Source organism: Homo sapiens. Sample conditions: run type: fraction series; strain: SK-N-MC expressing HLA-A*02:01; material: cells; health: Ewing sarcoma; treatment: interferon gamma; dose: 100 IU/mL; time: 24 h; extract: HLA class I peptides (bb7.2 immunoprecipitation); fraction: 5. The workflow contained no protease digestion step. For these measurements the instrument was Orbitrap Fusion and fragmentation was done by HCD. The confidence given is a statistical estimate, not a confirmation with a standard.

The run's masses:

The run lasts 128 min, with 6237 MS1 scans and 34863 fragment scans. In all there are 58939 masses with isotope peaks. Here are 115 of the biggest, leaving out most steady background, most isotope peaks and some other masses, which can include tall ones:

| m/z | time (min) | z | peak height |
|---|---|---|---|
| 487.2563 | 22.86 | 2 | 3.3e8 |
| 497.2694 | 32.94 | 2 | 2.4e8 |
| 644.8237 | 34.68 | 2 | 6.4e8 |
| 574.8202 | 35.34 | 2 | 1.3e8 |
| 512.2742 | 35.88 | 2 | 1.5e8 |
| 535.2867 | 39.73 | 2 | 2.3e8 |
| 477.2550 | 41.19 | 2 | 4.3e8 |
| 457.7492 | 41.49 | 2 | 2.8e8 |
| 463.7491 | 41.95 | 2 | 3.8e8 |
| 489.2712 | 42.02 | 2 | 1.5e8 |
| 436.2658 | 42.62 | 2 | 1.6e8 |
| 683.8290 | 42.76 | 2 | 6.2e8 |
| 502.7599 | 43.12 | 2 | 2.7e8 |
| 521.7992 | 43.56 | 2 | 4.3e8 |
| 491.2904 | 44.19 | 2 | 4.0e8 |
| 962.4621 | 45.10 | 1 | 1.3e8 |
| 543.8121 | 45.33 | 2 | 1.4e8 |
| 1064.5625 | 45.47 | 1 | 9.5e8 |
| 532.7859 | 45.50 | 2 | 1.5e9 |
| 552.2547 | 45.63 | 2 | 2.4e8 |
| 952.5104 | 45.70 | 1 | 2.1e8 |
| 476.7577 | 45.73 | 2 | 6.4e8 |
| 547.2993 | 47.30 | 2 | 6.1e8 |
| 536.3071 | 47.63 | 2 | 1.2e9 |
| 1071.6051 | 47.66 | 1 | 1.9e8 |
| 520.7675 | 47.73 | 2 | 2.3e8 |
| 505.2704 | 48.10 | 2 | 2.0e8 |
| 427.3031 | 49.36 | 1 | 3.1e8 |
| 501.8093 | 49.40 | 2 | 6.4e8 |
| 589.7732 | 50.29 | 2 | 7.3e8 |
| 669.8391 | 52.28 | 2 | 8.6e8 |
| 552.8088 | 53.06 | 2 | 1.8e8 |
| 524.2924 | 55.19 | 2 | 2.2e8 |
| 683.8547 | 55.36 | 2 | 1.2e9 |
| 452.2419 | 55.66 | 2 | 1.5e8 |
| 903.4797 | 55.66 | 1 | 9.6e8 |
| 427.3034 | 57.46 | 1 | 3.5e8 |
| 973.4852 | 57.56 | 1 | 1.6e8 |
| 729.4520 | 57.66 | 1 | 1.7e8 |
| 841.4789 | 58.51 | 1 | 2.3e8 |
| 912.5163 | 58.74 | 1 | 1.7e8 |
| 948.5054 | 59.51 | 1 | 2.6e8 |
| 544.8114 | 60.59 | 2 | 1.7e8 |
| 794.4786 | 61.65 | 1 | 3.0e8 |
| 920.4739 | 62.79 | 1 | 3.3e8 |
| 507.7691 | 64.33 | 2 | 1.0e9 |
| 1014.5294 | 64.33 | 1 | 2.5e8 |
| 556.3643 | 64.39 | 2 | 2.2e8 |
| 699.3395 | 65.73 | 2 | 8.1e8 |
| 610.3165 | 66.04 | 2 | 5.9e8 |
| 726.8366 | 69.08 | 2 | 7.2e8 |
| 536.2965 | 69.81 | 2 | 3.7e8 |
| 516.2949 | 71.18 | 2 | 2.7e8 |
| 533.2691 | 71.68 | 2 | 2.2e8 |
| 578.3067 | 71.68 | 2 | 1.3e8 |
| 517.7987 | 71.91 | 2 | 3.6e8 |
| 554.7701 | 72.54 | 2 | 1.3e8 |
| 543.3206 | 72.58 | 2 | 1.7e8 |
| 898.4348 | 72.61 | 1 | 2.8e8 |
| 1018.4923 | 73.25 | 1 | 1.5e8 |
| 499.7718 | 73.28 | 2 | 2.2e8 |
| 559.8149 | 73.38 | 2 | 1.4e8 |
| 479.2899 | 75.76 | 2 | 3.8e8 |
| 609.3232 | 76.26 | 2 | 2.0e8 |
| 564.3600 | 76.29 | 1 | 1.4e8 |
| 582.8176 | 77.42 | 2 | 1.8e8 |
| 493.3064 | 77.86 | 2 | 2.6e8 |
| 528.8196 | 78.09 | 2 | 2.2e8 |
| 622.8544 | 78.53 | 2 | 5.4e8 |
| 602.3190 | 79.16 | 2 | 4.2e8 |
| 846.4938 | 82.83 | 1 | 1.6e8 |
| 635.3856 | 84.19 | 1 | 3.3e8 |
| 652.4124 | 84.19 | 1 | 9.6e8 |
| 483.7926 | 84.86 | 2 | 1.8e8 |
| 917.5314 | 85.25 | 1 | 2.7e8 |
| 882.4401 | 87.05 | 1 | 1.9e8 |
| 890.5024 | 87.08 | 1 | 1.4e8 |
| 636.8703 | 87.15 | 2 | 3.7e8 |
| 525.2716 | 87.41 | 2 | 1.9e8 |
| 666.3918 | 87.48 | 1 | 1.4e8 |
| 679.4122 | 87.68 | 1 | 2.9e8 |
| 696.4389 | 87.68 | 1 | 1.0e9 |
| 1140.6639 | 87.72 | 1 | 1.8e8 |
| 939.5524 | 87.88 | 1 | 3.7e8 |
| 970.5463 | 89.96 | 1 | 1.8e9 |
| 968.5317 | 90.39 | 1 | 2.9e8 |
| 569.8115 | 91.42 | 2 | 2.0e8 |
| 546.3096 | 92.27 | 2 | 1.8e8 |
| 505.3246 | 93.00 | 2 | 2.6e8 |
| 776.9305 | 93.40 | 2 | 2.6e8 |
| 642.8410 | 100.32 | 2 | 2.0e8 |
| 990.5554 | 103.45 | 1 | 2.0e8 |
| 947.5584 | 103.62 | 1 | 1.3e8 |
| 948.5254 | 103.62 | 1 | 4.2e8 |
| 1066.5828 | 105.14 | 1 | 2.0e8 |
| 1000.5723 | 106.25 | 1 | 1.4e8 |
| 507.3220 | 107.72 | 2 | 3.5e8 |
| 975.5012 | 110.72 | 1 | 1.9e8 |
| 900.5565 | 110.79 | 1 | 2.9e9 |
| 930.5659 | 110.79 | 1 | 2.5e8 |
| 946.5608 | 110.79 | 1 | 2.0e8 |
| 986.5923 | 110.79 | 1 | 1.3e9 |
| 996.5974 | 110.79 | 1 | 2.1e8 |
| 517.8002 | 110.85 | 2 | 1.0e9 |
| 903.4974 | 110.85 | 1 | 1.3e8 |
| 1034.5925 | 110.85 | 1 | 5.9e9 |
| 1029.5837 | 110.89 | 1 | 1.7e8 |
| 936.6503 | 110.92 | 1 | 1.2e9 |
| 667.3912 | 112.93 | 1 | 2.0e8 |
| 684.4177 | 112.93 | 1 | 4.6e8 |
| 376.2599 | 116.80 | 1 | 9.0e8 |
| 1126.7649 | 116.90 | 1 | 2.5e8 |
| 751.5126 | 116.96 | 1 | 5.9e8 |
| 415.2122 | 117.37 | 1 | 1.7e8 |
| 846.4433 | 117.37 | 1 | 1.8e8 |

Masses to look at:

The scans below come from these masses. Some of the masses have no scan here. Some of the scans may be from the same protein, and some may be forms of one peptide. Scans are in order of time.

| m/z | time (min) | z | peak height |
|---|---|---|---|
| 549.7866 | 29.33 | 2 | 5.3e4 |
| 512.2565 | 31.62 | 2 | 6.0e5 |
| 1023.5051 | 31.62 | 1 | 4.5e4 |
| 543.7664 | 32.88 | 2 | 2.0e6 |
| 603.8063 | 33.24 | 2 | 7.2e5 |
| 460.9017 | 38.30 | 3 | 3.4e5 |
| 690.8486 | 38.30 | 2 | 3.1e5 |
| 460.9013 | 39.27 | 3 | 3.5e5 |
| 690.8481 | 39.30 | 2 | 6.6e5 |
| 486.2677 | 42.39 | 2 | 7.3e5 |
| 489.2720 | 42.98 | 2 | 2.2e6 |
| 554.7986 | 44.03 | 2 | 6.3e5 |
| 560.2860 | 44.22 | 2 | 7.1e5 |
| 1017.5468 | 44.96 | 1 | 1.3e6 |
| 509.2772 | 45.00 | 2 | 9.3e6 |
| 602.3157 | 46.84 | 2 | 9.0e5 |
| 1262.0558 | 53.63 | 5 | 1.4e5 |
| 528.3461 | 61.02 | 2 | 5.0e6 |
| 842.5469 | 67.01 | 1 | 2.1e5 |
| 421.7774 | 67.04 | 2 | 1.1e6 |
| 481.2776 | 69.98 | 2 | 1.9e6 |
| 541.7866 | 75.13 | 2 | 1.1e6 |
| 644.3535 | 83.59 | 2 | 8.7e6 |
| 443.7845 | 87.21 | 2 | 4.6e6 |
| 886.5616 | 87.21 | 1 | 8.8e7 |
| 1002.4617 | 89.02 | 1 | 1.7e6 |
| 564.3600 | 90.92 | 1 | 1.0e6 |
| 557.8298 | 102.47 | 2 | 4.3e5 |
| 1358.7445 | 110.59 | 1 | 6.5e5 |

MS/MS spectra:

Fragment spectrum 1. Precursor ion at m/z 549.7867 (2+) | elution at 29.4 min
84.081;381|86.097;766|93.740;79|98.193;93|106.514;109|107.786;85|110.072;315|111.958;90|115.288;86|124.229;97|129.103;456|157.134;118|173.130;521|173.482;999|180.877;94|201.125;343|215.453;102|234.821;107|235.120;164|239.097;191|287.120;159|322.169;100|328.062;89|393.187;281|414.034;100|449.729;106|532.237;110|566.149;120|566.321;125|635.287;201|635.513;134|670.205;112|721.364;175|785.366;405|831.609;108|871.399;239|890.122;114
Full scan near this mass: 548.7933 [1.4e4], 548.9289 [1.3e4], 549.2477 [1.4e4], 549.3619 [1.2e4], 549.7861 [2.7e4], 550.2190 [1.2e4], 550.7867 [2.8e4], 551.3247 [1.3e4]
Best hit: no confident match

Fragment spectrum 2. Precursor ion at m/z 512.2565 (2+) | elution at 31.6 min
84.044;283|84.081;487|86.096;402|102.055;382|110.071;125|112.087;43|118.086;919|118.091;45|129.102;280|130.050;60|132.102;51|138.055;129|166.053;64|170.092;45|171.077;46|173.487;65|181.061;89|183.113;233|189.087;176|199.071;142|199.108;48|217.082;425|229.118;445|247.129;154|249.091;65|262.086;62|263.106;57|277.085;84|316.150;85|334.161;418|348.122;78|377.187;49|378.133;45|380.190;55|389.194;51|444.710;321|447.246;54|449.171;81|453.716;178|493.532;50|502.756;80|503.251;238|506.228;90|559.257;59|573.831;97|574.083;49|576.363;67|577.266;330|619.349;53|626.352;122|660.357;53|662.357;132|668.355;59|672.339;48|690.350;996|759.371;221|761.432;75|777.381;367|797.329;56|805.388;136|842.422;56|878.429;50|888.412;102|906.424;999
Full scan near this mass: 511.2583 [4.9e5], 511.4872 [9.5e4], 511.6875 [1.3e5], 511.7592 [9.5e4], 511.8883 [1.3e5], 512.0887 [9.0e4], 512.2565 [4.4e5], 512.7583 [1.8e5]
Best hit: KTM(+15.99)EAISEV
Probability: 0.99
Other contenders: none found
Source protein: Required for excision 1-B domain-containing protein (REX1BD, Q96EN9)
Peak identities: 84.044 -> immonium E-H2O | 84.081 -> immonium K-NH3 | 86.096 -> immonium L/I | 102.055 -> immonium E | 118.086 -> y1 | 189.087 -> int(SE-CO) | 199.071 -> int(SE-H2O) | 217.082 -> int(SE) | 229.118 -> y2-H2O | 247.129 -> y2 | 249.091 -> int(TM(+15.99)) | 277.085 -> int(M(+15.99)E) | 316.150 -> y3-H2O | 334.161 -> y3 | 348.122 -> int(M(+15.99)EA) | 377.187 -> b3 | 378.133 -> int(TM(+15.99)E) | 380.190 -> b7-H2O^2 | 389.194 -> b7^2 | 444.710 -> b8-H2O^2 | 447.246 -> y4 | 449.171 -> int(TM(+15.99)EA) | 453.716 -> b8^2 | 503.251 -> prec-H2O^2 | 506.228 -> b4 | 559.257 -> b5-H2O | 577.266 -> b5 | 626.352 -> b6-CH4SO | 662.357 -> a6 | 672.339 -> b6-H2O | 690.350 -> b6 | 759.371 -> b7-H2O | 777.381 -> b7 | 842.422 -> b8-CH4SO | 878.429 -> a8 | 888.412 -> b8-H2O | 906.424 -> b8

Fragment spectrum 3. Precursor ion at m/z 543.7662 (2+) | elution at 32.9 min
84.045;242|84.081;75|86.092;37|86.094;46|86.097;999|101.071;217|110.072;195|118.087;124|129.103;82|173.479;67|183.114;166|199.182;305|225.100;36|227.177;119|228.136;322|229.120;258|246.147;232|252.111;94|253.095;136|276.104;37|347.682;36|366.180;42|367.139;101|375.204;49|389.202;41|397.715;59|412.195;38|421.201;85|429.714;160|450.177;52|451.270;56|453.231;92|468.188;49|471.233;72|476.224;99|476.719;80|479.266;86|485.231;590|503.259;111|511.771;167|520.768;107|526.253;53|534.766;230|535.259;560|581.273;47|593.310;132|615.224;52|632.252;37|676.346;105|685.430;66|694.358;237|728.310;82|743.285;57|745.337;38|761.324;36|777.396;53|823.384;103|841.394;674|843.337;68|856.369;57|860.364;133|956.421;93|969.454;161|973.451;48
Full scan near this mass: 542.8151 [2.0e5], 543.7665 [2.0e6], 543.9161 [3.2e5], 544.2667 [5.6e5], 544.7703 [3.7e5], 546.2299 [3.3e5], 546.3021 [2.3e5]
Best hit: ILDHNTM(+15.99)QV
Probability: 0.99
Other contenders: none found
Source protein: Pleckstrin homology domain-containing family H member 1 (PLEKHH1, Q9ULM0)
Peak identities: 84.045 -> immonium Q-NH3 | 86.097 -> immonium L/I | 101.071 -> immonium Q | 110.072 -> immonium H | 118.087 -> y1 | 199.182 -> a2 | 225.100 -> int(DH-CO) | 227.177 -> b2 | 228.136 -> y2-H2O | 229.120 -> y2-NH3 | 246.147 -> y2 | 252.111 -> int(HN) | 253.095 -> int(DH) | 276.104 -> int(M(+15.99)Q) | 347.682 -> b6^2 | 366.180 -> int(LDH) | 367.139 -> int(DHN) | 412.195 -> b7-H2O^2 | 421.201 -> b7^2 | 451.270 -> a4 | 468.188 -> int(DHNT) | 476.224 -> y4-H2O | 476.719 -> b8-NH3^2 | 479.266 -> b4 | 485.231 -> b8^2 | 511.771 -> prec-CH4SO^2 | 534.766 -> prec-H2O^2 | 535.259 -> prec-NH3^2 | 593.310 -> b5 | 676.346 -> b6-H2O | 694.358 -> b6 | 728.310 -> y6-NH3 | 745.337 -> y6 | 777.396 -> b7-CH4SO | 823.384 -> b7-H2O | 841.394 -> b7 | 843.337 -> y7-NH3 | 860.364 -> y7 | 956.421 -> y8-NH3 | 969.454 -> b8 | 973.451 -> y8

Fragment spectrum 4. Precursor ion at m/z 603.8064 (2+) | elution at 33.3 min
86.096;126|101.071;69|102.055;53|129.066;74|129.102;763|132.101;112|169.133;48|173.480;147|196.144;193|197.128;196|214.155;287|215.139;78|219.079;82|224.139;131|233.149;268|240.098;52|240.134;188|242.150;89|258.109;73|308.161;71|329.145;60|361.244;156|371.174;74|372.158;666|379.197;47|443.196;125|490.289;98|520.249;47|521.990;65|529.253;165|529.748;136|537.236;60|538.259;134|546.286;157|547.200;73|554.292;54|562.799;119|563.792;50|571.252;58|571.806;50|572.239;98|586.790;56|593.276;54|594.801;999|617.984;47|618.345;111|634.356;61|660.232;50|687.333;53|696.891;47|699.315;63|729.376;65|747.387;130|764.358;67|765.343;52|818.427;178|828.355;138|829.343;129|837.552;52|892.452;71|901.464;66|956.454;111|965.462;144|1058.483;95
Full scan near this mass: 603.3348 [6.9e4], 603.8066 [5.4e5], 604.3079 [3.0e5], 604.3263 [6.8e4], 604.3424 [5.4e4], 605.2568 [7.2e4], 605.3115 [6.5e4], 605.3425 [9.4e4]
Best hit: QLM(+15.99)AEQEKTL
Probability: 0.99
Other contenders: none found
Source protein: Guanylate-binding protein 2 (GBP2, P32456)
Peak identities: 86.096 -> immonium L/I | 101.071 -> a1 | 102.055 -> immonium E | 132.101 -> y1 | 214.155 -> a2 | 215.139 -> y2-H2O | 219.079 -> int(M(+15.99)A) | 224.139 -> b2-H2O | 233.149 -> y2 | 240.098 -> int(EQ-H2O) | 242.150 -> b2 | 258.109 -> int(EQ) | 329.145 -> int(AEQ) | 361.244 -> y3 | 371.174 -> b3-H2O | 372.158 -> b3-NH3 | 443.196 -> b4-NH3 | 490.289 -> y4 | 529.253 -> b9-H2O^2 | 529.748 -> b9-NH3^2 | 538.259 -> b9^2 | 571.252 -> b5-H2O | 571.806 -> prec-CH4SO^2 | 572.239 -> b5-NH3 | 594.801 -> prec-H2O^2 | 618.345 -> y5 | 699.315 -> b6-H2O | 729.376 -> y6-H2O | 747.387 -> y6 | 818.427 -> y7 | 828.355 -> b7-H2O | 829.343 -> b7-NH3 | 901.464 -> y8-CH4SO | 956.454 -> b8-H2O | 965.462 -> y8 | 1058.483 -> b9-NH3

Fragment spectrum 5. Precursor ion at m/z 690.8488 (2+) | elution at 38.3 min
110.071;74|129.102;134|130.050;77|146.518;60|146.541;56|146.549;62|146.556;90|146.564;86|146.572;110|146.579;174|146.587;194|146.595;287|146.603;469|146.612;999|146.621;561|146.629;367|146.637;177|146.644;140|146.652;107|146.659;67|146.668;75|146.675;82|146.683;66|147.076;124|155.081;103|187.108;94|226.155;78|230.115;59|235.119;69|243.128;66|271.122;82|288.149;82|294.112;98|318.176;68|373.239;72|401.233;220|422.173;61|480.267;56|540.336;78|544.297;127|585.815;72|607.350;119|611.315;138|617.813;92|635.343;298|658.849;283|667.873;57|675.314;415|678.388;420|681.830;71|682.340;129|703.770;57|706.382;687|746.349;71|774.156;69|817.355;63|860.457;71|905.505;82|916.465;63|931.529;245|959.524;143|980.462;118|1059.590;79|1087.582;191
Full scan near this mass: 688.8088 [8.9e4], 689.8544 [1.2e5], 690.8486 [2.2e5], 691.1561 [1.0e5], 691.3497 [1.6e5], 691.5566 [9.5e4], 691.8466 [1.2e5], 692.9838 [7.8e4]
Best hit: RMLPHAPGVQM(+15.99)Q
Probability: 0.99
Other contenders: none found
Source protein: Histone deacetylase 2 (HDAC2, Q92769) (or a close relative)
Peak identities: 110.071 -> immonium H | 130.050 -> y1-NH3 | 147.076 -> y1 | 230.115 -> y2-CH4SO | 271.122 -> b2-NH3 | 288.149 -> b2 | 294.112 -> y2 | 373.239 -> a3 | 401.233 -> b3 | 422.173 -> y3 | 480.267 -> b9^2 | 544.297 -> b10^2 | 607.350 -> a5 | 611.315 -> y6-CH4SO | 617.813 -> b11^2 | 635.343 -> b5 | 658.849 -> prec-CH4SO^2 | 675.314 -> y6 | 678.388 -> a6 | 682.340 -> prec-NH3^2 | 706.382 -> b6 | 746.349 -> y7 | 860.457 -> b8 | 916.465 -> y9-CH4SO | 931.529 -> a9 | 959.524 -> b9 | 980.462 -> y9 | 1059.590 -> a10 | 1087.582 -> b10

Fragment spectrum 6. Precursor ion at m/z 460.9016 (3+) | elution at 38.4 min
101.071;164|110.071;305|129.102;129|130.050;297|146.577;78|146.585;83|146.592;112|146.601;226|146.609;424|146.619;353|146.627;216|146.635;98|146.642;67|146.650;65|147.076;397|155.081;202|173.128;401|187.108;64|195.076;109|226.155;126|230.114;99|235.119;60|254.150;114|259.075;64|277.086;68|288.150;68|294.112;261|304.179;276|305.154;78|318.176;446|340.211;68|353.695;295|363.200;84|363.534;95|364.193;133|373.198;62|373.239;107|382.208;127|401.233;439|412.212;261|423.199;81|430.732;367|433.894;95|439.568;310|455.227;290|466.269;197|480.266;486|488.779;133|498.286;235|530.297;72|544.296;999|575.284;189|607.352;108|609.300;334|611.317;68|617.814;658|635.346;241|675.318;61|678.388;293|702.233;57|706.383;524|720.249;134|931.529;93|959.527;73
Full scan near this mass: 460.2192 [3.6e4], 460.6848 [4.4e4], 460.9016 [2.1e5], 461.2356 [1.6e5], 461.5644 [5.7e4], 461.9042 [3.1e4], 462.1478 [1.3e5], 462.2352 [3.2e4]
Same neutral mass as scan 5, at another charge and at about the same time. The peaks in common include that scan's b6, b9, b9^2, b10^2, b11^2, y1, y2 and y6.
Best hit: RMLPHAPGVQM(+15.99)Q
Probability: 0.99
Other contenders: none found
Source protein: Histone deacetylase 2 (HDAC2, Q92769) (or a close relative)
Peak identities: 101.071 -> immonium Q | 110.071 -> immonium H | 130.050 -> y1-NH3 | 147.076 -> y1 | 155.081 -> int(PG) | 230.114 -> y2-CH4SO | 235.119 -> int(PH) | 254.150 -> int(PGV) | 277.086 -> y2-NH3 | 288.150 -> b2 | 294.112 -> y2 | 318.176 -> b5^2 | 353.695 -> b6^2 | 373.239 -> a3 | 382.208 -> int(PGVQ) | 401.233 -> b3 | 430.732 -> b8^2 | 439.568 -> prec-CH4SO^3 | 455.227 -> prec-NH3^3 | 480.266 -> b9^2 | 498.286 -> b4 | 544.296 -> b10^2 | 607.352 -> a5 | 609.300 -> b11-NH3^2 | 611.317 -> y6-CH4SO | 617.814 -> b11^2 | 635.346 -> b5 | 675.318 -> y6 | 678.388 -> a6 | 706.383 -> b6 | 931.529 -> a9 | 959.527 -> b9

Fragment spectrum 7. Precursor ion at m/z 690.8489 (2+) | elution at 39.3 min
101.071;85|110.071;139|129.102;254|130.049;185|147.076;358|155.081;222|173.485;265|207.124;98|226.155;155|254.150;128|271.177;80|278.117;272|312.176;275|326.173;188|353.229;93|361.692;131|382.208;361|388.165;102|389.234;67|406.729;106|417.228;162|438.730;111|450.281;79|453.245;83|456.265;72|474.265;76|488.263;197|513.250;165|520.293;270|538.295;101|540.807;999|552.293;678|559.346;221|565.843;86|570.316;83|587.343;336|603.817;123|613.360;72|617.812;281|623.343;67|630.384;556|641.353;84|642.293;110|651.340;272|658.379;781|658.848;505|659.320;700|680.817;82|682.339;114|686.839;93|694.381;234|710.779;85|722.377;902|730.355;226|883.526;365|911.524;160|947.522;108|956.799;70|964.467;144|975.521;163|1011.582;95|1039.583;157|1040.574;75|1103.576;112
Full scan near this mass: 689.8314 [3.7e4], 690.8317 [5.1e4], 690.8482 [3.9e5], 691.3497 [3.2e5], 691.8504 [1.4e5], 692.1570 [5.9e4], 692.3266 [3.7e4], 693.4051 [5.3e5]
Best hit: RM(+15.99)LPHAPGVQMQ
Probability: 0.99
Other contenders: none found
Source protein: Histone deacetylase 2 (HDAC2, Q92769) (or a close relative)
Peak identities: 101.071 -> immonium Q | 110.071 -> immonium H | 130.049 -> y1-NH3 | 147.076 -> y1 | 254.150 -> int(PGV) | 278.117 -> y2 | 353.229 -> b3-CH4SO | 361.692 -> b6^2 | 382.208 -> int(PGVQ) | 388.165 -> y3-H2O | 389.234 -> a3 | 417.228 -> b3 | 438.730 -> b8^2 | 450.281 -> b4-CH4SO | 488.263 -> b9^2 | 513.250 -> int(PGVQM) | 552.293 -> b10^2 | 587.343 -> b5-CH4SO | 617.812 -> b11^2 | 623.343 -> a5 | 642.293 -> y6-NH3 | 651.340 -> b5 | 658.379 -> b6-CH4SO | 658.848 -> prec-CH4SO^2 | 659.320 -> y6 | 682.339 -> prec-NH3^2 | 694.381 -> a6 | 722.377 -> b6 | 730.355 -> y7 | 911.524 -> b9-CH4SO | 947.522 -> a9 | 964.467 -> y9 | 975.521 -> b9 | 1039.583 -> b10-CH4SO | 1103.576 -> b10

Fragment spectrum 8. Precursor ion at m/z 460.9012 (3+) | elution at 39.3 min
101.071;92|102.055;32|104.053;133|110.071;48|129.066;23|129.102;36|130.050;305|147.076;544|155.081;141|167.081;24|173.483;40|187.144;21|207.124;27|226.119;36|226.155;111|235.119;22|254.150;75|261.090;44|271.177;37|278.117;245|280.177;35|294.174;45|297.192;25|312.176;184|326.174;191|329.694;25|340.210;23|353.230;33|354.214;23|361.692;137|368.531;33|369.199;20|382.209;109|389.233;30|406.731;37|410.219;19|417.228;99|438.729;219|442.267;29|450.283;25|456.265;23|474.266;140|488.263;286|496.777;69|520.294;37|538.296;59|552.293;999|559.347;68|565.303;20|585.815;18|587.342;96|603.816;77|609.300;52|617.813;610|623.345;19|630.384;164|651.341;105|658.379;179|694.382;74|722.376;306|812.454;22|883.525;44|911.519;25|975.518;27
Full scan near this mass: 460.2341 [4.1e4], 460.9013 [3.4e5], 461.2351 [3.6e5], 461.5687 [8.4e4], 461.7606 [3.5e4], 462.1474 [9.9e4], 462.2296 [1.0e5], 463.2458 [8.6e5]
Same neutral mass as scan 7, in a different charge state and at about the same time. Shared peaks include scan 7's b6^2, b8^2, b9, b9^2, b10^2, b11^2, y1 and y2.
Best hit: RM(+15.99)LPHAPGVQMQ
Probability: 0.99
Other contenders: none found
Source protein: Histone deacetylase 2 (HDAC2, Q92769) (or a close relative)
Peak identities: 101.071 -> immonium Q | 104.053 -> immonium M | 110.071 -> immonium H | 129.066 -> y1-H2O | 130.050 -> y1-NH3 | 147.076 -> y1 | 155.081 -> int(PG) | 207.124 -> int(PH-CO) | 226.119 -> int(APG) | 235.119 -> int(PH) | 254.150 -> int(PGV) | 261.090 -> y2-NH3 | 278.117 -> y2 | 326.174 -> b5^2 | 353.230 -> b3-CH4SO | 361.692 -> b6^2 | 382.209 -> int(PGVQ) | 389.233 -> a3 | 410.219 -> b7^2 | 417.228 -> b3 | 438.729 -> b8^2 | 450.283 -> b4-CH4SO | 488.263 -> b9^2 | 552.293 -> b10^2 | 587.342 -> b5-CH4SO | 609.300 -> b11-NH3^2 | 617.813 -> b11^2 | 623.345 -> a5 | 651.341 -> b5 | 658.379 -> b6-CH4SO | 694.382 -> a6 | 722.376 -> b6 | 812.454 -> b8-CH4SO | 911.519 -> b9-CH4SO | 975.518 -> b9

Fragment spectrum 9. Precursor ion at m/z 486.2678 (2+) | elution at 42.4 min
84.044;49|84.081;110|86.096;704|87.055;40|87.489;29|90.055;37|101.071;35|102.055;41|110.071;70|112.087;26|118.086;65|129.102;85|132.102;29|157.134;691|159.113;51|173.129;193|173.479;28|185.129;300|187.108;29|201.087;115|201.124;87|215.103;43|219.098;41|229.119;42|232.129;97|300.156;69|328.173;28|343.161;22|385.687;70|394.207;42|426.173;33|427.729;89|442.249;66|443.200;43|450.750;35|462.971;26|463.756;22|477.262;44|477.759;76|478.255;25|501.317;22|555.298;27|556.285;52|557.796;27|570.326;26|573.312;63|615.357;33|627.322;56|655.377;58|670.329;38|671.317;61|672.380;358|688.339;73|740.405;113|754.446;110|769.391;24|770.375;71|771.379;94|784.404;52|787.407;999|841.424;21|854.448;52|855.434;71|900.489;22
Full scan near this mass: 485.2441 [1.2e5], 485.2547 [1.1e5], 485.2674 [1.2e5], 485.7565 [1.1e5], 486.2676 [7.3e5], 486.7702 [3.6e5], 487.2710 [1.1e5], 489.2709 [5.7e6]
Best hit: AIDGLNRNV
Probability: 0.98
Other contenders: none found
Source protein: Aldo-keto reductase family 1 member C1 (AKR1C1, Q04828) (or a close relative)
Peak identities: 86.096 -> immonium L/I | 87.055 -> immonium N | 112.087 -> immonium R-NH3 | 118.086 -> y1 | 157.134 -> a2 | 185.129 -> b2 | 201.124 -> int(ID-CO) | 215.103 -> y2-NH3 | 229.119 -> int(ID) | 232.129 -> y2 | 300.156 -> b3 | 394.207 -> y7^2 | 427.729 -> b8^2 | 450.750 -> y8^2 | 477.262 -> prec-H2O^2 | 477.759 -> prec-NH3^2 | 615.357 -> y5 | 672.380 -> y6 | 740.405 -> b7 | 769.391 -> y7-H2O | 770.375 -> y7-NH3 | 787.407 -> y7 | 854.448 -> b8 | 900.489 -> y8

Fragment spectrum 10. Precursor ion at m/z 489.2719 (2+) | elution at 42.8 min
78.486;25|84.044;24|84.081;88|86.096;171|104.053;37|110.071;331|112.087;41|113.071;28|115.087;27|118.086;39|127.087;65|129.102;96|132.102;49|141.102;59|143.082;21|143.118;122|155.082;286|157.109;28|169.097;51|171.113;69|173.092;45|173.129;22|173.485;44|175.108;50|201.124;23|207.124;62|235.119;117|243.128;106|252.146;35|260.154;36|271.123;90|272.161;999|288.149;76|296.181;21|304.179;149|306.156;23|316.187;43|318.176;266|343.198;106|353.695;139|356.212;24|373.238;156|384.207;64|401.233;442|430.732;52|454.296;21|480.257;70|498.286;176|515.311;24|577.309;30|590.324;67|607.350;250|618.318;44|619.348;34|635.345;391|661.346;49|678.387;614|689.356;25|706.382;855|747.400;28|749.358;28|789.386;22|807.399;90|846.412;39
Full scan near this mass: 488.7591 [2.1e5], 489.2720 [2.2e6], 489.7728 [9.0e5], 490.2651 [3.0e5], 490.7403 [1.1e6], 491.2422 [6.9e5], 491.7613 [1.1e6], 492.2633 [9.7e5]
Compared with scan 6, this peptide measures about 403.15 Da lighter. Shared peaks include scan 6's b2, b3, b4, b5, b5^2, b6, b6^2 and b8^2. Shifted by that mass: that scan's y6 to 272.161 (y3 here).
Best hit: RMLPHAPGV
Probability: 0.99
Other contenders: none found
Source protein: Histone deacetylase 2 (HDAC2, Q92769) (or a close relative)
Peak identities: 86.096 -> immonium L/I | 104.053 -> immonium M | 110.071 -> immonium H | 112.087 -> immonium R-NH3 | 118.086 -> y1 | 127.087 -> int(PG-CO) | 141.102 -> int(AP-CO) | 155.082 -> int(PG) | 169.097 -> int(AP) | 175.108 -> y2 | 207.124 -> int(PH-CO) | 235.119 -> int(PH) | 260.154 -> a2 | 271.123 -> b2-NH3 | 272.161 -> y3 | 288.149 -> b2 | 306.156 -> int(PHA) | 318.176 -> b5^2 | 343.198 -> y4 | 353.695 -> b6^2 | 373.238 -> a3 | 384.207 -> b3-NH3 | 401.233 -> b3 | 430.732 -> b8^2 | 480.257 -> y5 | 498.286 -> b4 | 577.309 -> y6 | 607.350 -> a5 | 618.318 -> b5-NH3 | 635.345 -> b5 | 678.387 -> a6 | 689.356 -> b6-NH3 | 706.382 -> b6

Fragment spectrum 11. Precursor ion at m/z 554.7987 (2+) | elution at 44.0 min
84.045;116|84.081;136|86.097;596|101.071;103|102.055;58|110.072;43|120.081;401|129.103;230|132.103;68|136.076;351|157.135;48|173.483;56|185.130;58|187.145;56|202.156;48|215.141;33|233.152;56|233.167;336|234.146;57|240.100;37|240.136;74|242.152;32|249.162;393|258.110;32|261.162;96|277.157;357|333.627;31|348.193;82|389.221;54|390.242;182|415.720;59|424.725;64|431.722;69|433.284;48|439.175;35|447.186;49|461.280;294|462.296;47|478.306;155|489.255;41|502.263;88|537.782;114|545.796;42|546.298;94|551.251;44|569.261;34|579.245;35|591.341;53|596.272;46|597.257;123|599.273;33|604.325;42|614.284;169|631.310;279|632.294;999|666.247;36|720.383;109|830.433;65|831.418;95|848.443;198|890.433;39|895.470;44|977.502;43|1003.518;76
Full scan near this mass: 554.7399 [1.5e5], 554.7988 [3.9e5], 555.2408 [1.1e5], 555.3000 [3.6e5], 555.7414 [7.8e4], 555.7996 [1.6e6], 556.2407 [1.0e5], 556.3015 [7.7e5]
Best hit: FIQEEKTTL
Probability: 0.99
Other contenders: none found
Source protein: BRD4-interacting chromatin-remodeling complex-associated protein (BICRA, Q9NZM4)
Peak identities: 84.045 -> immonium E-H2O | 84.081 -> immonium K-NH3 | 86.097 -> immonium L/I | 101.071 -> immonium Q | 102.055 -> immonium E | 120.081 -> immonium F | 132.103 -> y1 | 215.141 -> y2-H2O | 233.152 -> y2 | 233.167 -> a2 | 261.162 -> b2 | 389.221 -> b3 | 415.720 -> y7-H2O^2 | 424.725 -> y7^2 | 462.296 -> y4 | 489.255 -> b8^2 | 545.796 -> prec-H2O^2 | 591.341 -> y5 | 720.383 -> y6 | 830.433 -> y7-H2O | 831.418 -> y7-NH3 | 848.443 -> y7 | 977.502 -> b8

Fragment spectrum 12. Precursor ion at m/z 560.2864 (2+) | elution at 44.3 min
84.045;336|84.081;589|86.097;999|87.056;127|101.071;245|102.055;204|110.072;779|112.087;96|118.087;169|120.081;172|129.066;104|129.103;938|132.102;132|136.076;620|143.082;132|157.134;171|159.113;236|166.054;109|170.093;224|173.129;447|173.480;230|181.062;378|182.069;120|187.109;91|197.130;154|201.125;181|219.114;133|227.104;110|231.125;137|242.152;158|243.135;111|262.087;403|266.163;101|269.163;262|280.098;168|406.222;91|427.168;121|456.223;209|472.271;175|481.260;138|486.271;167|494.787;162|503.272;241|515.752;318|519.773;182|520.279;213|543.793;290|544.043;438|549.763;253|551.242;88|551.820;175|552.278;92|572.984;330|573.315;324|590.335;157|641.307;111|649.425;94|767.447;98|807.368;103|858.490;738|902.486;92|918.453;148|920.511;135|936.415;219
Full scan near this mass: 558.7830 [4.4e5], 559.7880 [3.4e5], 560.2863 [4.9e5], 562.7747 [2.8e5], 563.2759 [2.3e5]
Best hit: NM(+15.99)PEILHHL
Probability: 0.45
Other contenders: none found
Source protein: Protein artemis (DCLRE1C, Q96SD1), if the peptide is right
Peak identities: 84.045 -> immonium E-H2O | 86.097 -> immonium L/I | 87.056 -> a1 | 102.055 -> immonium E | 110.072 -> immonium H | 132.102 -> y1 | 262.087 -> b2 | 269.163 -> y2 | 406.222 -> y3 | 503.272 -> y8^2 | 590.335 -> int(PEILH) | 858.490 -> y7

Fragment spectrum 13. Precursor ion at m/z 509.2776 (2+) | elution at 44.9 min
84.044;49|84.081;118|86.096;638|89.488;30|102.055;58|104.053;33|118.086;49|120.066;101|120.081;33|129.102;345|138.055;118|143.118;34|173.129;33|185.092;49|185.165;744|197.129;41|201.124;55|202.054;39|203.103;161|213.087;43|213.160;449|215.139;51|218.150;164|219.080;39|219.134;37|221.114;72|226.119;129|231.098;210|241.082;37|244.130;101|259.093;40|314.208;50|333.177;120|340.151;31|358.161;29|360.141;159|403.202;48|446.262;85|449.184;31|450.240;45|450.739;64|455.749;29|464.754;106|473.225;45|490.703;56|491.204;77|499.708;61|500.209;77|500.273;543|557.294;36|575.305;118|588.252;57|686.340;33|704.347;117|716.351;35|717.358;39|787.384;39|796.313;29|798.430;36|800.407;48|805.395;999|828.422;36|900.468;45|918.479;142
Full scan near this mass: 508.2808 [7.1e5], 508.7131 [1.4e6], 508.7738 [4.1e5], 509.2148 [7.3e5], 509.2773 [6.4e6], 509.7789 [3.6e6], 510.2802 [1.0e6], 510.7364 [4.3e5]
Best hit: VLTEELDKA
Probability: 0.99
Other contenders: none found
Source protein: Cell division cycle protein 27 homolog (CDC27, P30260)
Peak identities: 84.044 -> immonium E-H2O | 84.081 -> immonium K-NH3 | 86.096 -> immonium L/I | 102.055 -> immonium E | 185.165 -> a2 | 197.129 -> int(LT-H2O) | 201.124 -> y2-NH3 | 203.103 -> int(TE-CO) | 213.087 -> int(TE-H2O) | 213.160 -> b2 | 215.139 -> int(LT) | 218.150 -> y2 | 231.098 -> int(TE) | 241.082 -> int(EE-H2O) | 244.130 -> int(DK) | 259.093 -> int(EE) | 314.208 -> b3 | 333.177 -> y3 | 340.151 -> int(ELD-H2O) | 358.161 -> int(ELD) | 360.141 -> int(TEE) | 403.202 -> y7^2 | 446.262 -> y4 | 450.739 -> y8-H2O^2 | 455.749 -> b8-H2O^2 | 464.754 -> b8^2 | 473.225 -> int(LTEE) | 500.273 -> prec-H2O^2 | 557.294 -> y5-H2O | 575.305 -> y5 | 686.340 -> y6-H2O | 704.347 -> y6 | 787.384 -> y7-H2O | 800.407 -> b7 | 805.395 -> y7 | 900.468 -> y8-H2O | 918.479 -> y8

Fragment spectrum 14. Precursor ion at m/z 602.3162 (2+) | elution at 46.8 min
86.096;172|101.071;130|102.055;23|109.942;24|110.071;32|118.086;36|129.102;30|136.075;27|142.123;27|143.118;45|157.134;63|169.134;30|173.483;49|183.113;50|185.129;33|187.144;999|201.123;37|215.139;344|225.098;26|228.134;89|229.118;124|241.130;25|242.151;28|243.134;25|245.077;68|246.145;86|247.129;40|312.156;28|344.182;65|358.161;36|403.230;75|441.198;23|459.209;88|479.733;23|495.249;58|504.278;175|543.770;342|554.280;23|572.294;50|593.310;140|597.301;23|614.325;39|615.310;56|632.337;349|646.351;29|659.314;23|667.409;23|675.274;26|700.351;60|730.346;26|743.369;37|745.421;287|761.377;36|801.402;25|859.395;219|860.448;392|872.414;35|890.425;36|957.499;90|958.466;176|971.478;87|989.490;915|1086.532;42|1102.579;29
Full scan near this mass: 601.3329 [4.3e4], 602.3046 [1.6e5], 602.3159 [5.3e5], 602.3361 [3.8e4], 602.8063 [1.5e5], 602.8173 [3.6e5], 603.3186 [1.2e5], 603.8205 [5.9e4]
Best hit: TLEDIQTREV
Probability: 0.99
Other contenders: none found
Source protein: Tyrosine-protein phosphatase non-receptor type 13 (PTPN13, Q12923)
Peak identities: 86.096 -> immonium L/I | 101.071 -> immonium Q | 102.055 -> immonium E | 118.086 -> y1 | 187.144 -> a2 | 215.139 -> b2 | 229.118 -> y2-H2O | 242.151 -> int(IQ) | 243.134 -> int(LE) | 245.077 -> int(ED) | 247.129 -> y2 | 344.182 -> b3 | 358.161 -> int(LED) | 403.230 -> y3 | 441.198 -> b4-H2O | 459.209 -> b4 | 495.249 -> y8^2 | 504.278 -> y4 | 543.770 -> b9^2 | 554.280 -> b5-H2O | 572.294 -> b5 | 593.310 -> prec-H2O^2 | 614.325 -> y5-H2O | 615.310 -> y5-NH3 | 632.337 -> y5 | 700.351 -> b6 | 745.421 -> y6 | 801.402 -> b7 | 860.448 -> y7 | 957.499 -> b8 | 971.478 -> y8-H2O | 989.490 -> y8 | 1102.579 -> y9

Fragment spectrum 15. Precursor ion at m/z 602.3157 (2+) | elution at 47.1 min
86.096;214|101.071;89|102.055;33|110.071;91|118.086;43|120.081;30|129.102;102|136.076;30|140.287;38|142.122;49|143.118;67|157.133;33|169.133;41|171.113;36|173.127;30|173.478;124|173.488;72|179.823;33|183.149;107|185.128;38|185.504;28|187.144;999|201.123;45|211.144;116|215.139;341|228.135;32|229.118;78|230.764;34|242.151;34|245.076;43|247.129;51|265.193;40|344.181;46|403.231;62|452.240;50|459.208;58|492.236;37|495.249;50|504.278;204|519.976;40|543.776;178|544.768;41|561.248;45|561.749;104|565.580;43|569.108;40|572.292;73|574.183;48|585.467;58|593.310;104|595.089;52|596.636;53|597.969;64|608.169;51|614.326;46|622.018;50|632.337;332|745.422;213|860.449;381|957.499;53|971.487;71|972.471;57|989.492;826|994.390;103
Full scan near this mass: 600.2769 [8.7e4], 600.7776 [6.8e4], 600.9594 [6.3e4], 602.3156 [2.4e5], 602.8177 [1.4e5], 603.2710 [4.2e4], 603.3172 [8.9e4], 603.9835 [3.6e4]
Same precursor as scan 14 and at about the same time. Recurring here: that scan's y2, y3, y4, y5, y6, y7, y8 and y8^2.
Best hit: TLEDIQTREV
Probability: 0.99
Other contenders: none found
Source protein: Tyrosine-protein phosphatase non-receptor type 13 (PTPN13, Q12923)
Peak identities: 86.096 -> immonium L/I | 101.071 -> immonium Q | 102.055 -> immonium E | 118.086 -> y1 | 187.144 -> a2 | 215.139 -> b2 | 229.118 -> y2-H2O | 242.151 -> int(IQ) | 245.076 -> int(ED) | 247.129 -> y2 | 344.181 -> b3 | 403.231 -> y3 | 459.208 -> b4 | 495.249 -> y8^2 | 504.278 -> y4 | 543.776 -> b9^2 | 572.292 -> b5 | 593.310 -> prec-H2O^2 | 614.326 -> y5-H2O | 632.337 -> y5 | 745.422 -> y6 | 860.449 -> y7 | 957.499 -> b8 | 971.487 -> y8-H2O | 972.471 -> y8-NH3 | 989.492 -> y8

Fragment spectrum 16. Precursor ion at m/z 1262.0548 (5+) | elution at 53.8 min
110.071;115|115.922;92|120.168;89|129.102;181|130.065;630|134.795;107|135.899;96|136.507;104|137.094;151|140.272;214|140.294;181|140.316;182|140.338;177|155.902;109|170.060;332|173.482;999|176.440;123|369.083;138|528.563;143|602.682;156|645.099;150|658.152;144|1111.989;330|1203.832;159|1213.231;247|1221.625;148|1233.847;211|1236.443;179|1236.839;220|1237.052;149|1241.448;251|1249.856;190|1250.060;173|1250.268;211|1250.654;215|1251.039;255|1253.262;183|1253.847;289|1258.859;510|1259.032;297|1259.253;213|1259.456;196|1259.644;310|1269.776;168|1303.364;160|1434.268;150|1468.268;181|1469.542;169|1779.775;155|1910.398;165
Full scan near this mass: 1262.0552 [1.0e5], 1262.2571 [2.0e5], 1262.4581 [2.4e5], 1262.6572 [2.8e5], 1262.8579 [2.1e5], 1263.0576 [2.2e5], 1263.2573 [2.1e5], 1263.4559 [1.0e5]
Best hit: no confident match

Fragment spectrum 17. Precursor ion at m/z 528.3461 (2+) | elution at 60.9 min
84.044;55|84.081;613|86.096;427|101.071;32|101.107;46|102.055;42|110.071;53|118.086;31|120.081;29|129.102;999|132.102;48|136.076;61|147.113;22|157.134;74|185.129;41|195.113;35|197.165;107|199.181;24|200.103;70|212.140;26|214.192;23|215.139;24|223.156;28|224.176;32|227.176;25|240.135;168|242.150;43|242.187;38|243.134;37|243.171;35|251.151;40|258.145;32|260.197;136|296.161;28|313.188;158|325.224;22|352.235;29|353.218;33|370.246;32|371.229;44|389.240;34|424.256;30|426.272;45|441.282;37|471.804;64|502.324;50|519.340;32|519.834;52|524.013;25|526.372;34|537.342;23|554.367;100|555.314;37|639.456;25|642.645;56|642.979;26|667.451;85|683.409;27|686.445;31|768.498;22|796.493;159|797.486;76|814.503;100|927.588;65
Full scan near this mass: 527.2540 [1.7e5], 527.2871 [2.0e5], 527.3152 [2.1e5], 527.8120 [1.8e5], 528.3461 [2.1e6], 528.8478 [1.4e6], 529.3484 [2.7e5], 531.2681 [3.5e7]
Best hit: KIQAILEKL
Probability: 0.99
Other contenders: none found
Source protein: BAG family molecular chaperone regulator 4 (BAG4, O95429)
Peak identities: 84.044 -> immonium E-H2O | 84.081 -> immonium K-NH3 | 86.096 -> immonium L/I | 101.071 -> immonium Q | 101.107 -> a1 | 102.055 -> immonium E | 132.102 -> y1 | 212.140 -> b4-H2O^2 | 214.192 -> a2 | 224.176 -> b2-H2O | 242.187 -> b2 | 243.171 -> y2-NH3 | 260.197 -> y2 | 313.188 -> int(IQA) | 325.224 -> b6-H2O^2 | 352.235 -> b3-H2O | 353.218 -> b3-NH3 | 370.246 -> b3 | 371.229 -> y3-H2O | 389.240 -> y3 | 424.256 -> b4-NH3 | 426.272 -> int(IQAI) | 441.282 -> b4 | 502.324 -> y4 | 519.340 -> prec-H2O^2 | 519.834 -> prec-NH3^2 | 526.372 -> a5 | 537.342 -> b5-NH3 | 554.367 -> b5 | 639.456 -> a6 | 667.451 -> b6 | 686.445 -> y6 | 768.498 -> a7 | 796.493 -> b7 | 814.503 -> y7 | 927.588 -> y8

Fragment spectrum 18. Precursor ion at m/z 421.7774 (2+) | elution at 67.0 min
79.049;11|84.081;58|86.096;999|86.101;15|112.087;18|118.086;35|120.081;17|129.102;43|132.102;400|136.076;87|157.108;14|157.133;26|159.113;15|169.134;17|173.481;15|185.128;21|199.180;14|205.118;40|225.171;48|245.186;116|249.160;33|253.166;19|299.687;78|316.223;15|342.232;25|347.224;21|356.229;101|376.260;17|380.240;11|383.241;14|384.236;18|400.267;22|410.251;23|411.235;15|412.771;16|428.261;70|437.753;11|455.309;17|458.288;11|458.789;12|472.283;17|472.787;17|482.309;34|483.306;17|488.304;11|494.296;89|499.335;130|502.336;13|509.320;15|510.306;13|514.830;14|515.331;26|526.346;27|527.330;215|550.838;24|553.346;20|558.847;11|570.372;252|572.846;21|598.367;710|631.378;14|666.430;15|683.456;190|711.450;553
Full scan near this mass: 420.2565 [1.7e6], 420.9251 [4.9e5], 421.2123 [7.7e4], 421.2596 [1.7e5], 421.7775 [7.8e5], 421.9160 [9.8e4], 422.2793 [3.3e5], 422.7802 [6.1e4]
Best hit: RLGTVALL
Probability: 0.95
Other contenders: none found
Source protein: Required for excision 1-B domain-containing protein (REX1BD, Q96EN9)
Peak identities: 86.096 -> immonium L/I | 112.087 -> immonium R-NH3 | 132.102 -> y1 | 157.133 -> int(AL-CO) | 185.128 -> int(AL) | 245.186 -> y2 | 253.166 -> b2-NH3 | 299.687 -> b6^2 | 316.223 -> y3 | 347.224 -> b7-H2O^2 | 356.229 -> b7^2 | 400.267 -> a4 | 410.251 -> b4-H2O | 411.235 -> b4-NH3 | 412.771 -> prec-H2O^2 | 428.261 -> b4 | 499.335 -> a5 | 509.320 -> b5-H2O | 510.306 -> b5-NH3 | 527.330 -> b5 | 570.372 -> a6 | 598.367 -> b6 | 683.456 -> a7 | 711.450 -> b7

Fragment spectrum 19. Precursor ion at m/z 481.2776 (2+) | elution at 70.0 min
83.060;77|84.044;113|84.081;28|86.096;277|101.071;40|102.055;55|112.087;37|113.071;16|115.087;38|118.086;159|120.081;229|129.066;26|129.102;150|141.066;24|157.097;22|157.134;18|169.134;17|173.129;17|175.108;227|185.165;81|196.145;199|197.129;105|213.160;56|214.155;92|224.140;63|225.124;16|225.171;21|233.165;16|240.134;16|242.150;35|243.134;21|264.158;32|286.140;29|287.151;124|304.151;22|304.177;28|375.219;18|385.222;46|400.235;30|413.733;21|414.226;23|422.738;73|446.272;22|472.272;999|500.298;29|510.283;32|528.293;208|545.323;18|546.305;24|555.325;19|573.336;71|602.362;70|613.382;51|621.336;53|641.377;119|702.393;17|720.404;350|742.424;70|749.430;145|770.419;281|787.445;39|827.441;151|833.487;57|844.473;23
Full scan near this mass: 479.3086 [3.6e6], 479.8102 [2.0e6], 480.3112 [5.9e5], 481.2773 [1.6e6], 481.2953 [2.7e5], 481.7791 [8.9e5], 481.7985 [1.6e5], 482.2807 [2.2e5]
Best hit: QLFRIEGV
Probability: 0.99
Other contenders: none found
Source protein: NFU1 iron-sulfur cluster scaffold homolog, mitochondrial (NFU1, Q9UMS0)
Peak identities: 84.044 -> immonium E-H2O | 86.096 -> immonium L/I | 101.071 -> a1 | 102.055 -> immonium E | 112.087 -> immonium R-NH3 | 118.086 -> y1 | 120.081 -> immonium F | 157.097 -> y2-H2O | 175.108 -> y2 | 214.155 -> a2 | 224.140 -> b2-H2O | 225.124 -> b2-NH3 | 242.150 -> b2 | 243.134 -> int(IE) | 264.158 -> b4-H2O^2 | 286.140 -> y3-H2O | 304.151 -> y3 | 304.177 -> int(FR) | 385.222 -> b6-H2O^2 | 413.733 -> b7-H2O^2 | 414.226 -> b7-NH3^2 | 422.738 -> b7^2 | 472.272 -> prec-H2O^2 | 528.293 -> b4-NH3 | 545.323 -> b4 | 546.305 -> int(FRIE) | 555.325 -> y5-H2O | 573.336 -> y5 | 641.377 -> b5-NH3 | 702.393 -> y6-H2O | 720.404 -> y6 | 770.419 -> b6-NH3 | 787.445 -> b6 | 827.441 -> b7-NH3 | 833.487 -> y7 | 844.473 -> b7

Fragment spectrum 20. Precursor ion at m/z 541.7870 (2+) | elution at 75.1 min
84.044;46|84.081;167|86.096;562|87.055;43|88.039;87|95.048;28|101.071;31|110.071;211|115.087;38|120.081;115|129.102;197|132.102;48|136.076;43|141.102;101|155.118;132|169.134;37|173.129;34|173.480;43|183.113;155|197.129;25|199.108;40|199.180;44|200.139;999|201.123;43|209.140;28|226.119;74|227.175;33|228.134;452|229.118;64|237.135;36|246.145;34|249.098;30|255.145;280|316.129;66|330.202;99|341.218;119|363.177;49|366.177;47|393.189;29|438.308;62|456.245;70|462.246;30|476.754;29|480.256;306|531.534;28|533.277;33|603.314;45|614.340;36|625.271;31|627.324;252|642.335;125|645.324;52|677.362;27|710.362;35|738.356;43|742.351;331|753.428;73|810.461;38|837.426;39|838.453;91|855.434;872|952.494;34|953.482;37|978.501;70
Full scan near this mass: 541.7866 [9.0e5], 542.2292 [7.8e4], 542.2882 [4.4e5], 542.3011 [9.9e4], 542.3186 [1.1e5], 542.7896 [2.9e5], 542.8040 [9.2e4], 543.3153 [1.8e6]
Best hit: NILDFPQHV
Probability: 0.99
Other contenders: none found
Source protein: Thimet oligopeptidase (THOP1, P52888)
Peak identities: 84.044 -> immonium Q-NH3 | 86.096 -> immonium L/I | 87.055 -> a1 | 88.039 -> immonium D | 101.071 -> immonium Q | 110.071 -> immonium H | 120.081 -> immonium F | 199.180 -> int(IL-CO) | 200.139 -> a2 | 201.123 -> int(LD-CO) | 226.119 -> int(PQ) | 227.175 -> int(IL) | 228.134 -> b2 | 229.118 -> int(LD) | 237.135 -> y2-H2O | 255.145 -> y2 | 341.218 -> b3 | 363.177 -> int(PQH) | 366.177 -> y3-NH3 | 456.245 -> b4 | 462.246 -> y4-H2O | 480.256 -> y4 | 533.277 -> prec-NH3^2 | 603.314 -> b5 | 627.324 -> y5 | 742.351 -> y6 | 837.426 -> y7-H2O | 855.434 -> y7

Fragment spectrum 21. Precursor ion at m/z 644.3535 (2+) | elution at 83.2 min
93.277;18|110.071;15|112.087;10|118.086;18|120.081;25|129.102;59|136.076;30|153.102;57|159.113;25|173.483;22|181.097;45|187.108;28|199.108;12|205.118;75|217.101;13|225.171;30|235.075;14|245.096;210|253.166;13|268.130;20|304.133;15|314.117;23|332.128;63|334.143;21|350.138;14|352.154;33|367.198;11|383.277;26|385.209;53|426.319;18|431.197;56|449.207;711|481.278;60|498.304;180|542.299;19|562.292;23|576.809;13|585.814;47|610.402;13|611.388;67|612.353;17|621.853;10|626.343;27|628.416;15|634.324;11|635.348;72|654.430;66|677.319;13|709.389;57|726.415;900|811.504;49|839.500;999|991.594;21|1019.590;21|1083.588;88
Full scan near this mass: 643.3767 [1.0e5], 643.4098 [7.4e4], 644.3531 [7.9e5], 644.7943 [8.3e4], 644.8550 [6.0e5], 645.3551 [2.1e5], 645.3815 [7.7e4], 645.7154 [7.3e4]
Best hit: RLLDLDIPM(+15.99)SV
Probability: 0.50
Other contenders: RILDIDIPM(+15.99)SV, probability 0.50
Source protein: Upstream-binding protein 1 (UBP1, Q9NZI7) (or a close relative)
Peak identities, assuming the first: 112.087 -> immonium R-NH3 | 118.086 -> y1 | 187.108 -> y2-H2O | 205.118 -> y2 | 217.101 -> int(PM(+15.99)-CO) | 235.075 -> int(M(+15.99)S) | 245.096 -> int(PM(+15.99)) | 253.166 -> b2-NH3 | 314.117 -> int(PM(+15.99)S-H2O) | 332.128 -> int(PM(+15.99)S) | 334.143 -> y3-H2O | 352.154 -> y3 | 383.277 -> b3 | 385.209 -> y4-CH4SO | 431.197 -> y4-H2O | 449.207 -> y4 | 481.278 -> b4-NH3 | 498.304 -> b4 | 542.299 -> b9^2 | 562.292 -> y5 | 576.809 -> b10-H2O^2 | 585.814 -> b10^2 | 611.388 -> b5 | 612.353 -> prec-CH4SO^2 | 635.348 -> prec-H2O^2 | 677.319 -> y6 | 709.389 -> b6-NH3 | 726.415 -> b6 | 811.504 -> a7 | 839.500 -> b7 | 1019.590 -> b9-CH4SO | 1083.588 -> b9

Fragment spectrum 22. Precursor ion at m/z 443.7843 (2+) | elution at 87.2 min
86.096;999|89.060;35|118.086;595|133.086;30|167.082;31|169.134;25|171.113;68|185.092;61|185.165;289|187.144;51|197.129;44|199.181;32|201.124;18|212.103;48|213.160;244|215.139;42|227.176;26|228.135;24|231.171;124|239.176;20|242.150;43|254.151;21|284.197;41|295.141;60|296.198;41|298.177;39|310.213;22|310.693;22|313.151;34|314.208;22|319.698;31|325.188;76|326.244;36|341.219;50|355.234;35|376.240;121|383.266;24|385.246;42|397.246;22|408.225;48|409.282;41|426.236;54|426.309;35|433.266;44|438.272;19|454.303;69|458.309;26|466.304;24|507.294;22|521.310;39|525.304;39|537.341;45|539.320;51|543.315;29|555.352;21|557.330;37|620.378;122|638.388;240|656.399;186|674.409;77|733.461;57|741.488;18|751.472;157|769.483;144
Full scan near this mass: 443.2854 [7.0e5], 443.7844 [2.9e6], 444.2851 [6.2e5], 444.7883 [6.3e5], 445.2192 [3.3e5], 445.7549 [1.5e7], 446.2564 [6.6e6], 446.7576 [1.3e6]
Best hit: VLLGATTLV
Probability: 0.99
Other contenders: none found
Source protein: Interferon alpha/beta receptor 1 (IFNAR1, P17181)
Peak identities: 86.096 -> immonium L/I | 118.086 -> y1 | 171.113 -> int(LG) | 185.165 -> a2 | 187.144 -> int(TL-CO) | 197.129 -> int(TL-H2O) | 199.181 -> int(LL-CO) | 213.160 -> b2 | 215.139 -> int(TL) | 227.176 -> int(LL) | 231.171 -> y2 | 242.150 -> int(LGA) | 284.197 -> int(LLG) | 314.208 -> y3-H2O | 326.244 -> b3 | 355.234 -> int(LLGA) | 383.266 -> b4 | 426.309 -> a5 | 433.266 -> y4 | 454.303 -> b5 | 537.341 -> b6-H2O | 543.315 -> y6-H2O | 555.352 -> b6 | 638.388 -> b7-H2O | 656.399 -> b7 | 674.409 -> y7 | 741.488 -> a8 | 751.472 -> b8-H2O | 769.483 -> b8

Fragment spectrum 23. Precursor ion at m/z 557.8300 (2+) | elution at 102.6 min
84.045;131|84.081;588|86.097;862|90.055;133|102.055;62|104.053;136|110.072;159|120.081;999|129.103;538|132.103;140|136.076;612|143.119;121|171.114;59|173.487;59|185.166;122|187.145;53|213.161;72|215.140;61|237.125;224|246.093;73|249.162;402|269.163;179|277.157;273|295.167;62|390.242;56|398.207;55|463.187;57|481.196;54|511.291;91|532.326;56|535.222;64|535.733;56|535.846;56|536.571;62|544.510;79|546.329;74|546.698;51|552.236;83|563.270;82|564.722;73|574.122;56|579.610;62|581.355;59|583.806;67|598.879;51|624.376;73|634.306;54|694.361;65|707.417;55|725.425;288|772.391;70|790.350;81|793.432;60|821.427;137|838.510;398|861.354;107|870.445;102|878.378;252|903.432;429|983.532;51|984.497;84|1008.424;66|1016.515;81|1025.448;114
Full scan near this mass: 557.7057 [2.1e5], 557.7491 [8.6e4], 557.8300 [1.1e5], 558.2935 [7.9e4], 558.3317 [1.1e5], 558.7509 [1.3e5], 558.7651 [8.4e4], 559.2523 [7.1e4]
Best hit: YLITLLEHL
Probability: 0.99
Other contenders: none found
Source protein: Mitotic checkpoint serine/threonine-protein kinase BUB1 (BUB1, O43683)
Peak identities: 84.045 -> immonium E-H2O | 86.097 -> immonium L/I | 102.055 -> immonium E | 110.072 -> immonium H | 132.103 -> y1 | 136.076 -> immonium Y | 249.162 -> a2 | 269.163 -> y2 | 277.157 -> b2 | 390.242 -> b3 | 398.207 -> y3 | 511.291 -> y4 | 624.376 -> y5 | 707.417 -> y6-H2O | 725.425 -> y6 | 838.510 -> y7

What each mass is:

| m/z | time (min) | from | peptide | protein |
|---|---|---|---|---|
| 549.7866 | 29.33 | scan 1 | no label | - |
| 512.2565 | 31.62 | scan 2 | KTM(+15.99)EAISEV | REX1BD |
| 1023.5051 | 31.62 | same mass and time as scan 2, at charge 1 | KTM(+15.99)EAISEV | REX1BD |
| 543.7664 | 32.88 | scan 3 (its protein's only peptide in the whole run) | ILDHNTM(+15.99)QV | PLEKHH1 (rests on one peptide) |
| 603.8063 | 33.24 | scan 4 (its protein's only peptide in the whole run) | QLM(+15.99)AEQEKTL | GBP2 (rests on one peptide) |
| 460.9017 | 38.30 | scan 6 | RMLPHAPGVQM(+15.99)Q | HDAC2 (or a close relative) |
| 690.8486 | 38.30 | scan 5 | RMLPHAPGVQM(+15.99)Q | HDAC2 (or a close relative) |
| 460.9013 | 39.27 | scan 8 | RM(+15.99)LPHAPGVQMQ | HDAC2 (or a close relative) |
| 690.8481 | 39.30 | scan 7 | RM(+15.99)LPHAPGVQMQ | HDAC2 (or a close relative) |
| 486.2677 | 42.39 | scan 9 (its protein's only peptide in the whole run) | AIDGLNRNV | AKR1C1 (or a close relative) (rests on one peptide) |
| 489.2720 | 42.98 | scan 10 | RMLPHAPGV | HDAC2 (or a close relative) |
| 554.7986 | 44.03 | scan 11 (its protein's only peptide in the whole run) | FIQEEKTTL | BICRA (rests on one peptide) |
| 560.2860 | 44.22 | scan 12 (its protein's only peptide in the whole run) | NM(+15.99)PEILHHL (only a guess) | DCLRE1C, if the peptide is right (rests on one peptide) |
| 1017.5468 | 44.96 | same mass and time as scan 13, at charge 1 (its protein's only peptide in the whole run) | VLTEELDKA | CDC27 (rests on one peptide) |
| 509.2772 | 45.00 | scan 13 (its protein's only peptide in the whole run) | VLTEELDKA | CDC27 (rests on one peptide) |
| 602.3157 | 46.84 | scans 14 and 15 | TLEDIQTREV | PTPN13 |
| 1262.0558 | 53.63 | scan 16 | no label | - |
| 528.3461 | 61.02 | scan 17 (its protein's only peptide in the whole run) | KIQAILEKL | BAG4 (rests on one peptide) |
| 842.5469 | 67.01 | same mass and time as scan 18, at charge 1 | RLGTVALL | REX1BD |
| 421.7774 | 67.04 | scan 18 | RLGTVALL | REX1BD |
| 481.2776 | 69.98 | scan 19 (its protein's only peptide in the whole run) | QLFRIEGV | NFU1 (rests on one peptide) |
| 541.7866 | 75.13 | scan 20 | NILDFPQHV | THOP1 |
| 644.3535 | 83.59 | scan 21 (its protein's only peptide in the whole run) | RLLDLDIPM(+15.99)SV (I or L uncertain) | UBP1 (or a close relative) (rests on one peptide) |
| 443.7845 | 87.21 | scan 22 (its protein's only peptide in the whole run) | VLLGATTLV | IFNAR1 (rests on one peptide) |
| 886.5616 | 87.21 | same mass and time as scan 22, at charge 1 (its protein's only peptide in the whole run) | VLLGATTLV | IFNAR1 (rests on one peptide) |
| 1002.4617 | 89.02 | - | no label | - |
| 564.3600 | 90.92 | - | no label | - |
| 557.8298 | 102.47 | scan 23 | YLITLLEHL | BUB1 |
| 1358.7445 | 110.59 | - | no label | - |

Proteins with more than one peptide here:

- Scans 2 and 18: 2 peptides of Required for excision 1-B domain-containing protein (REX1BD, Q96EN9). These scans cover residues 148-155 and 181-189 of its 201 residues.
- Scans 5, 6, 7, 8 and 10: 2 peptides of Histone deacetylase 2 (HDAC2, Q92769). These scans cover residues 372-383 of its 488 residues. Each could also come from a close relative.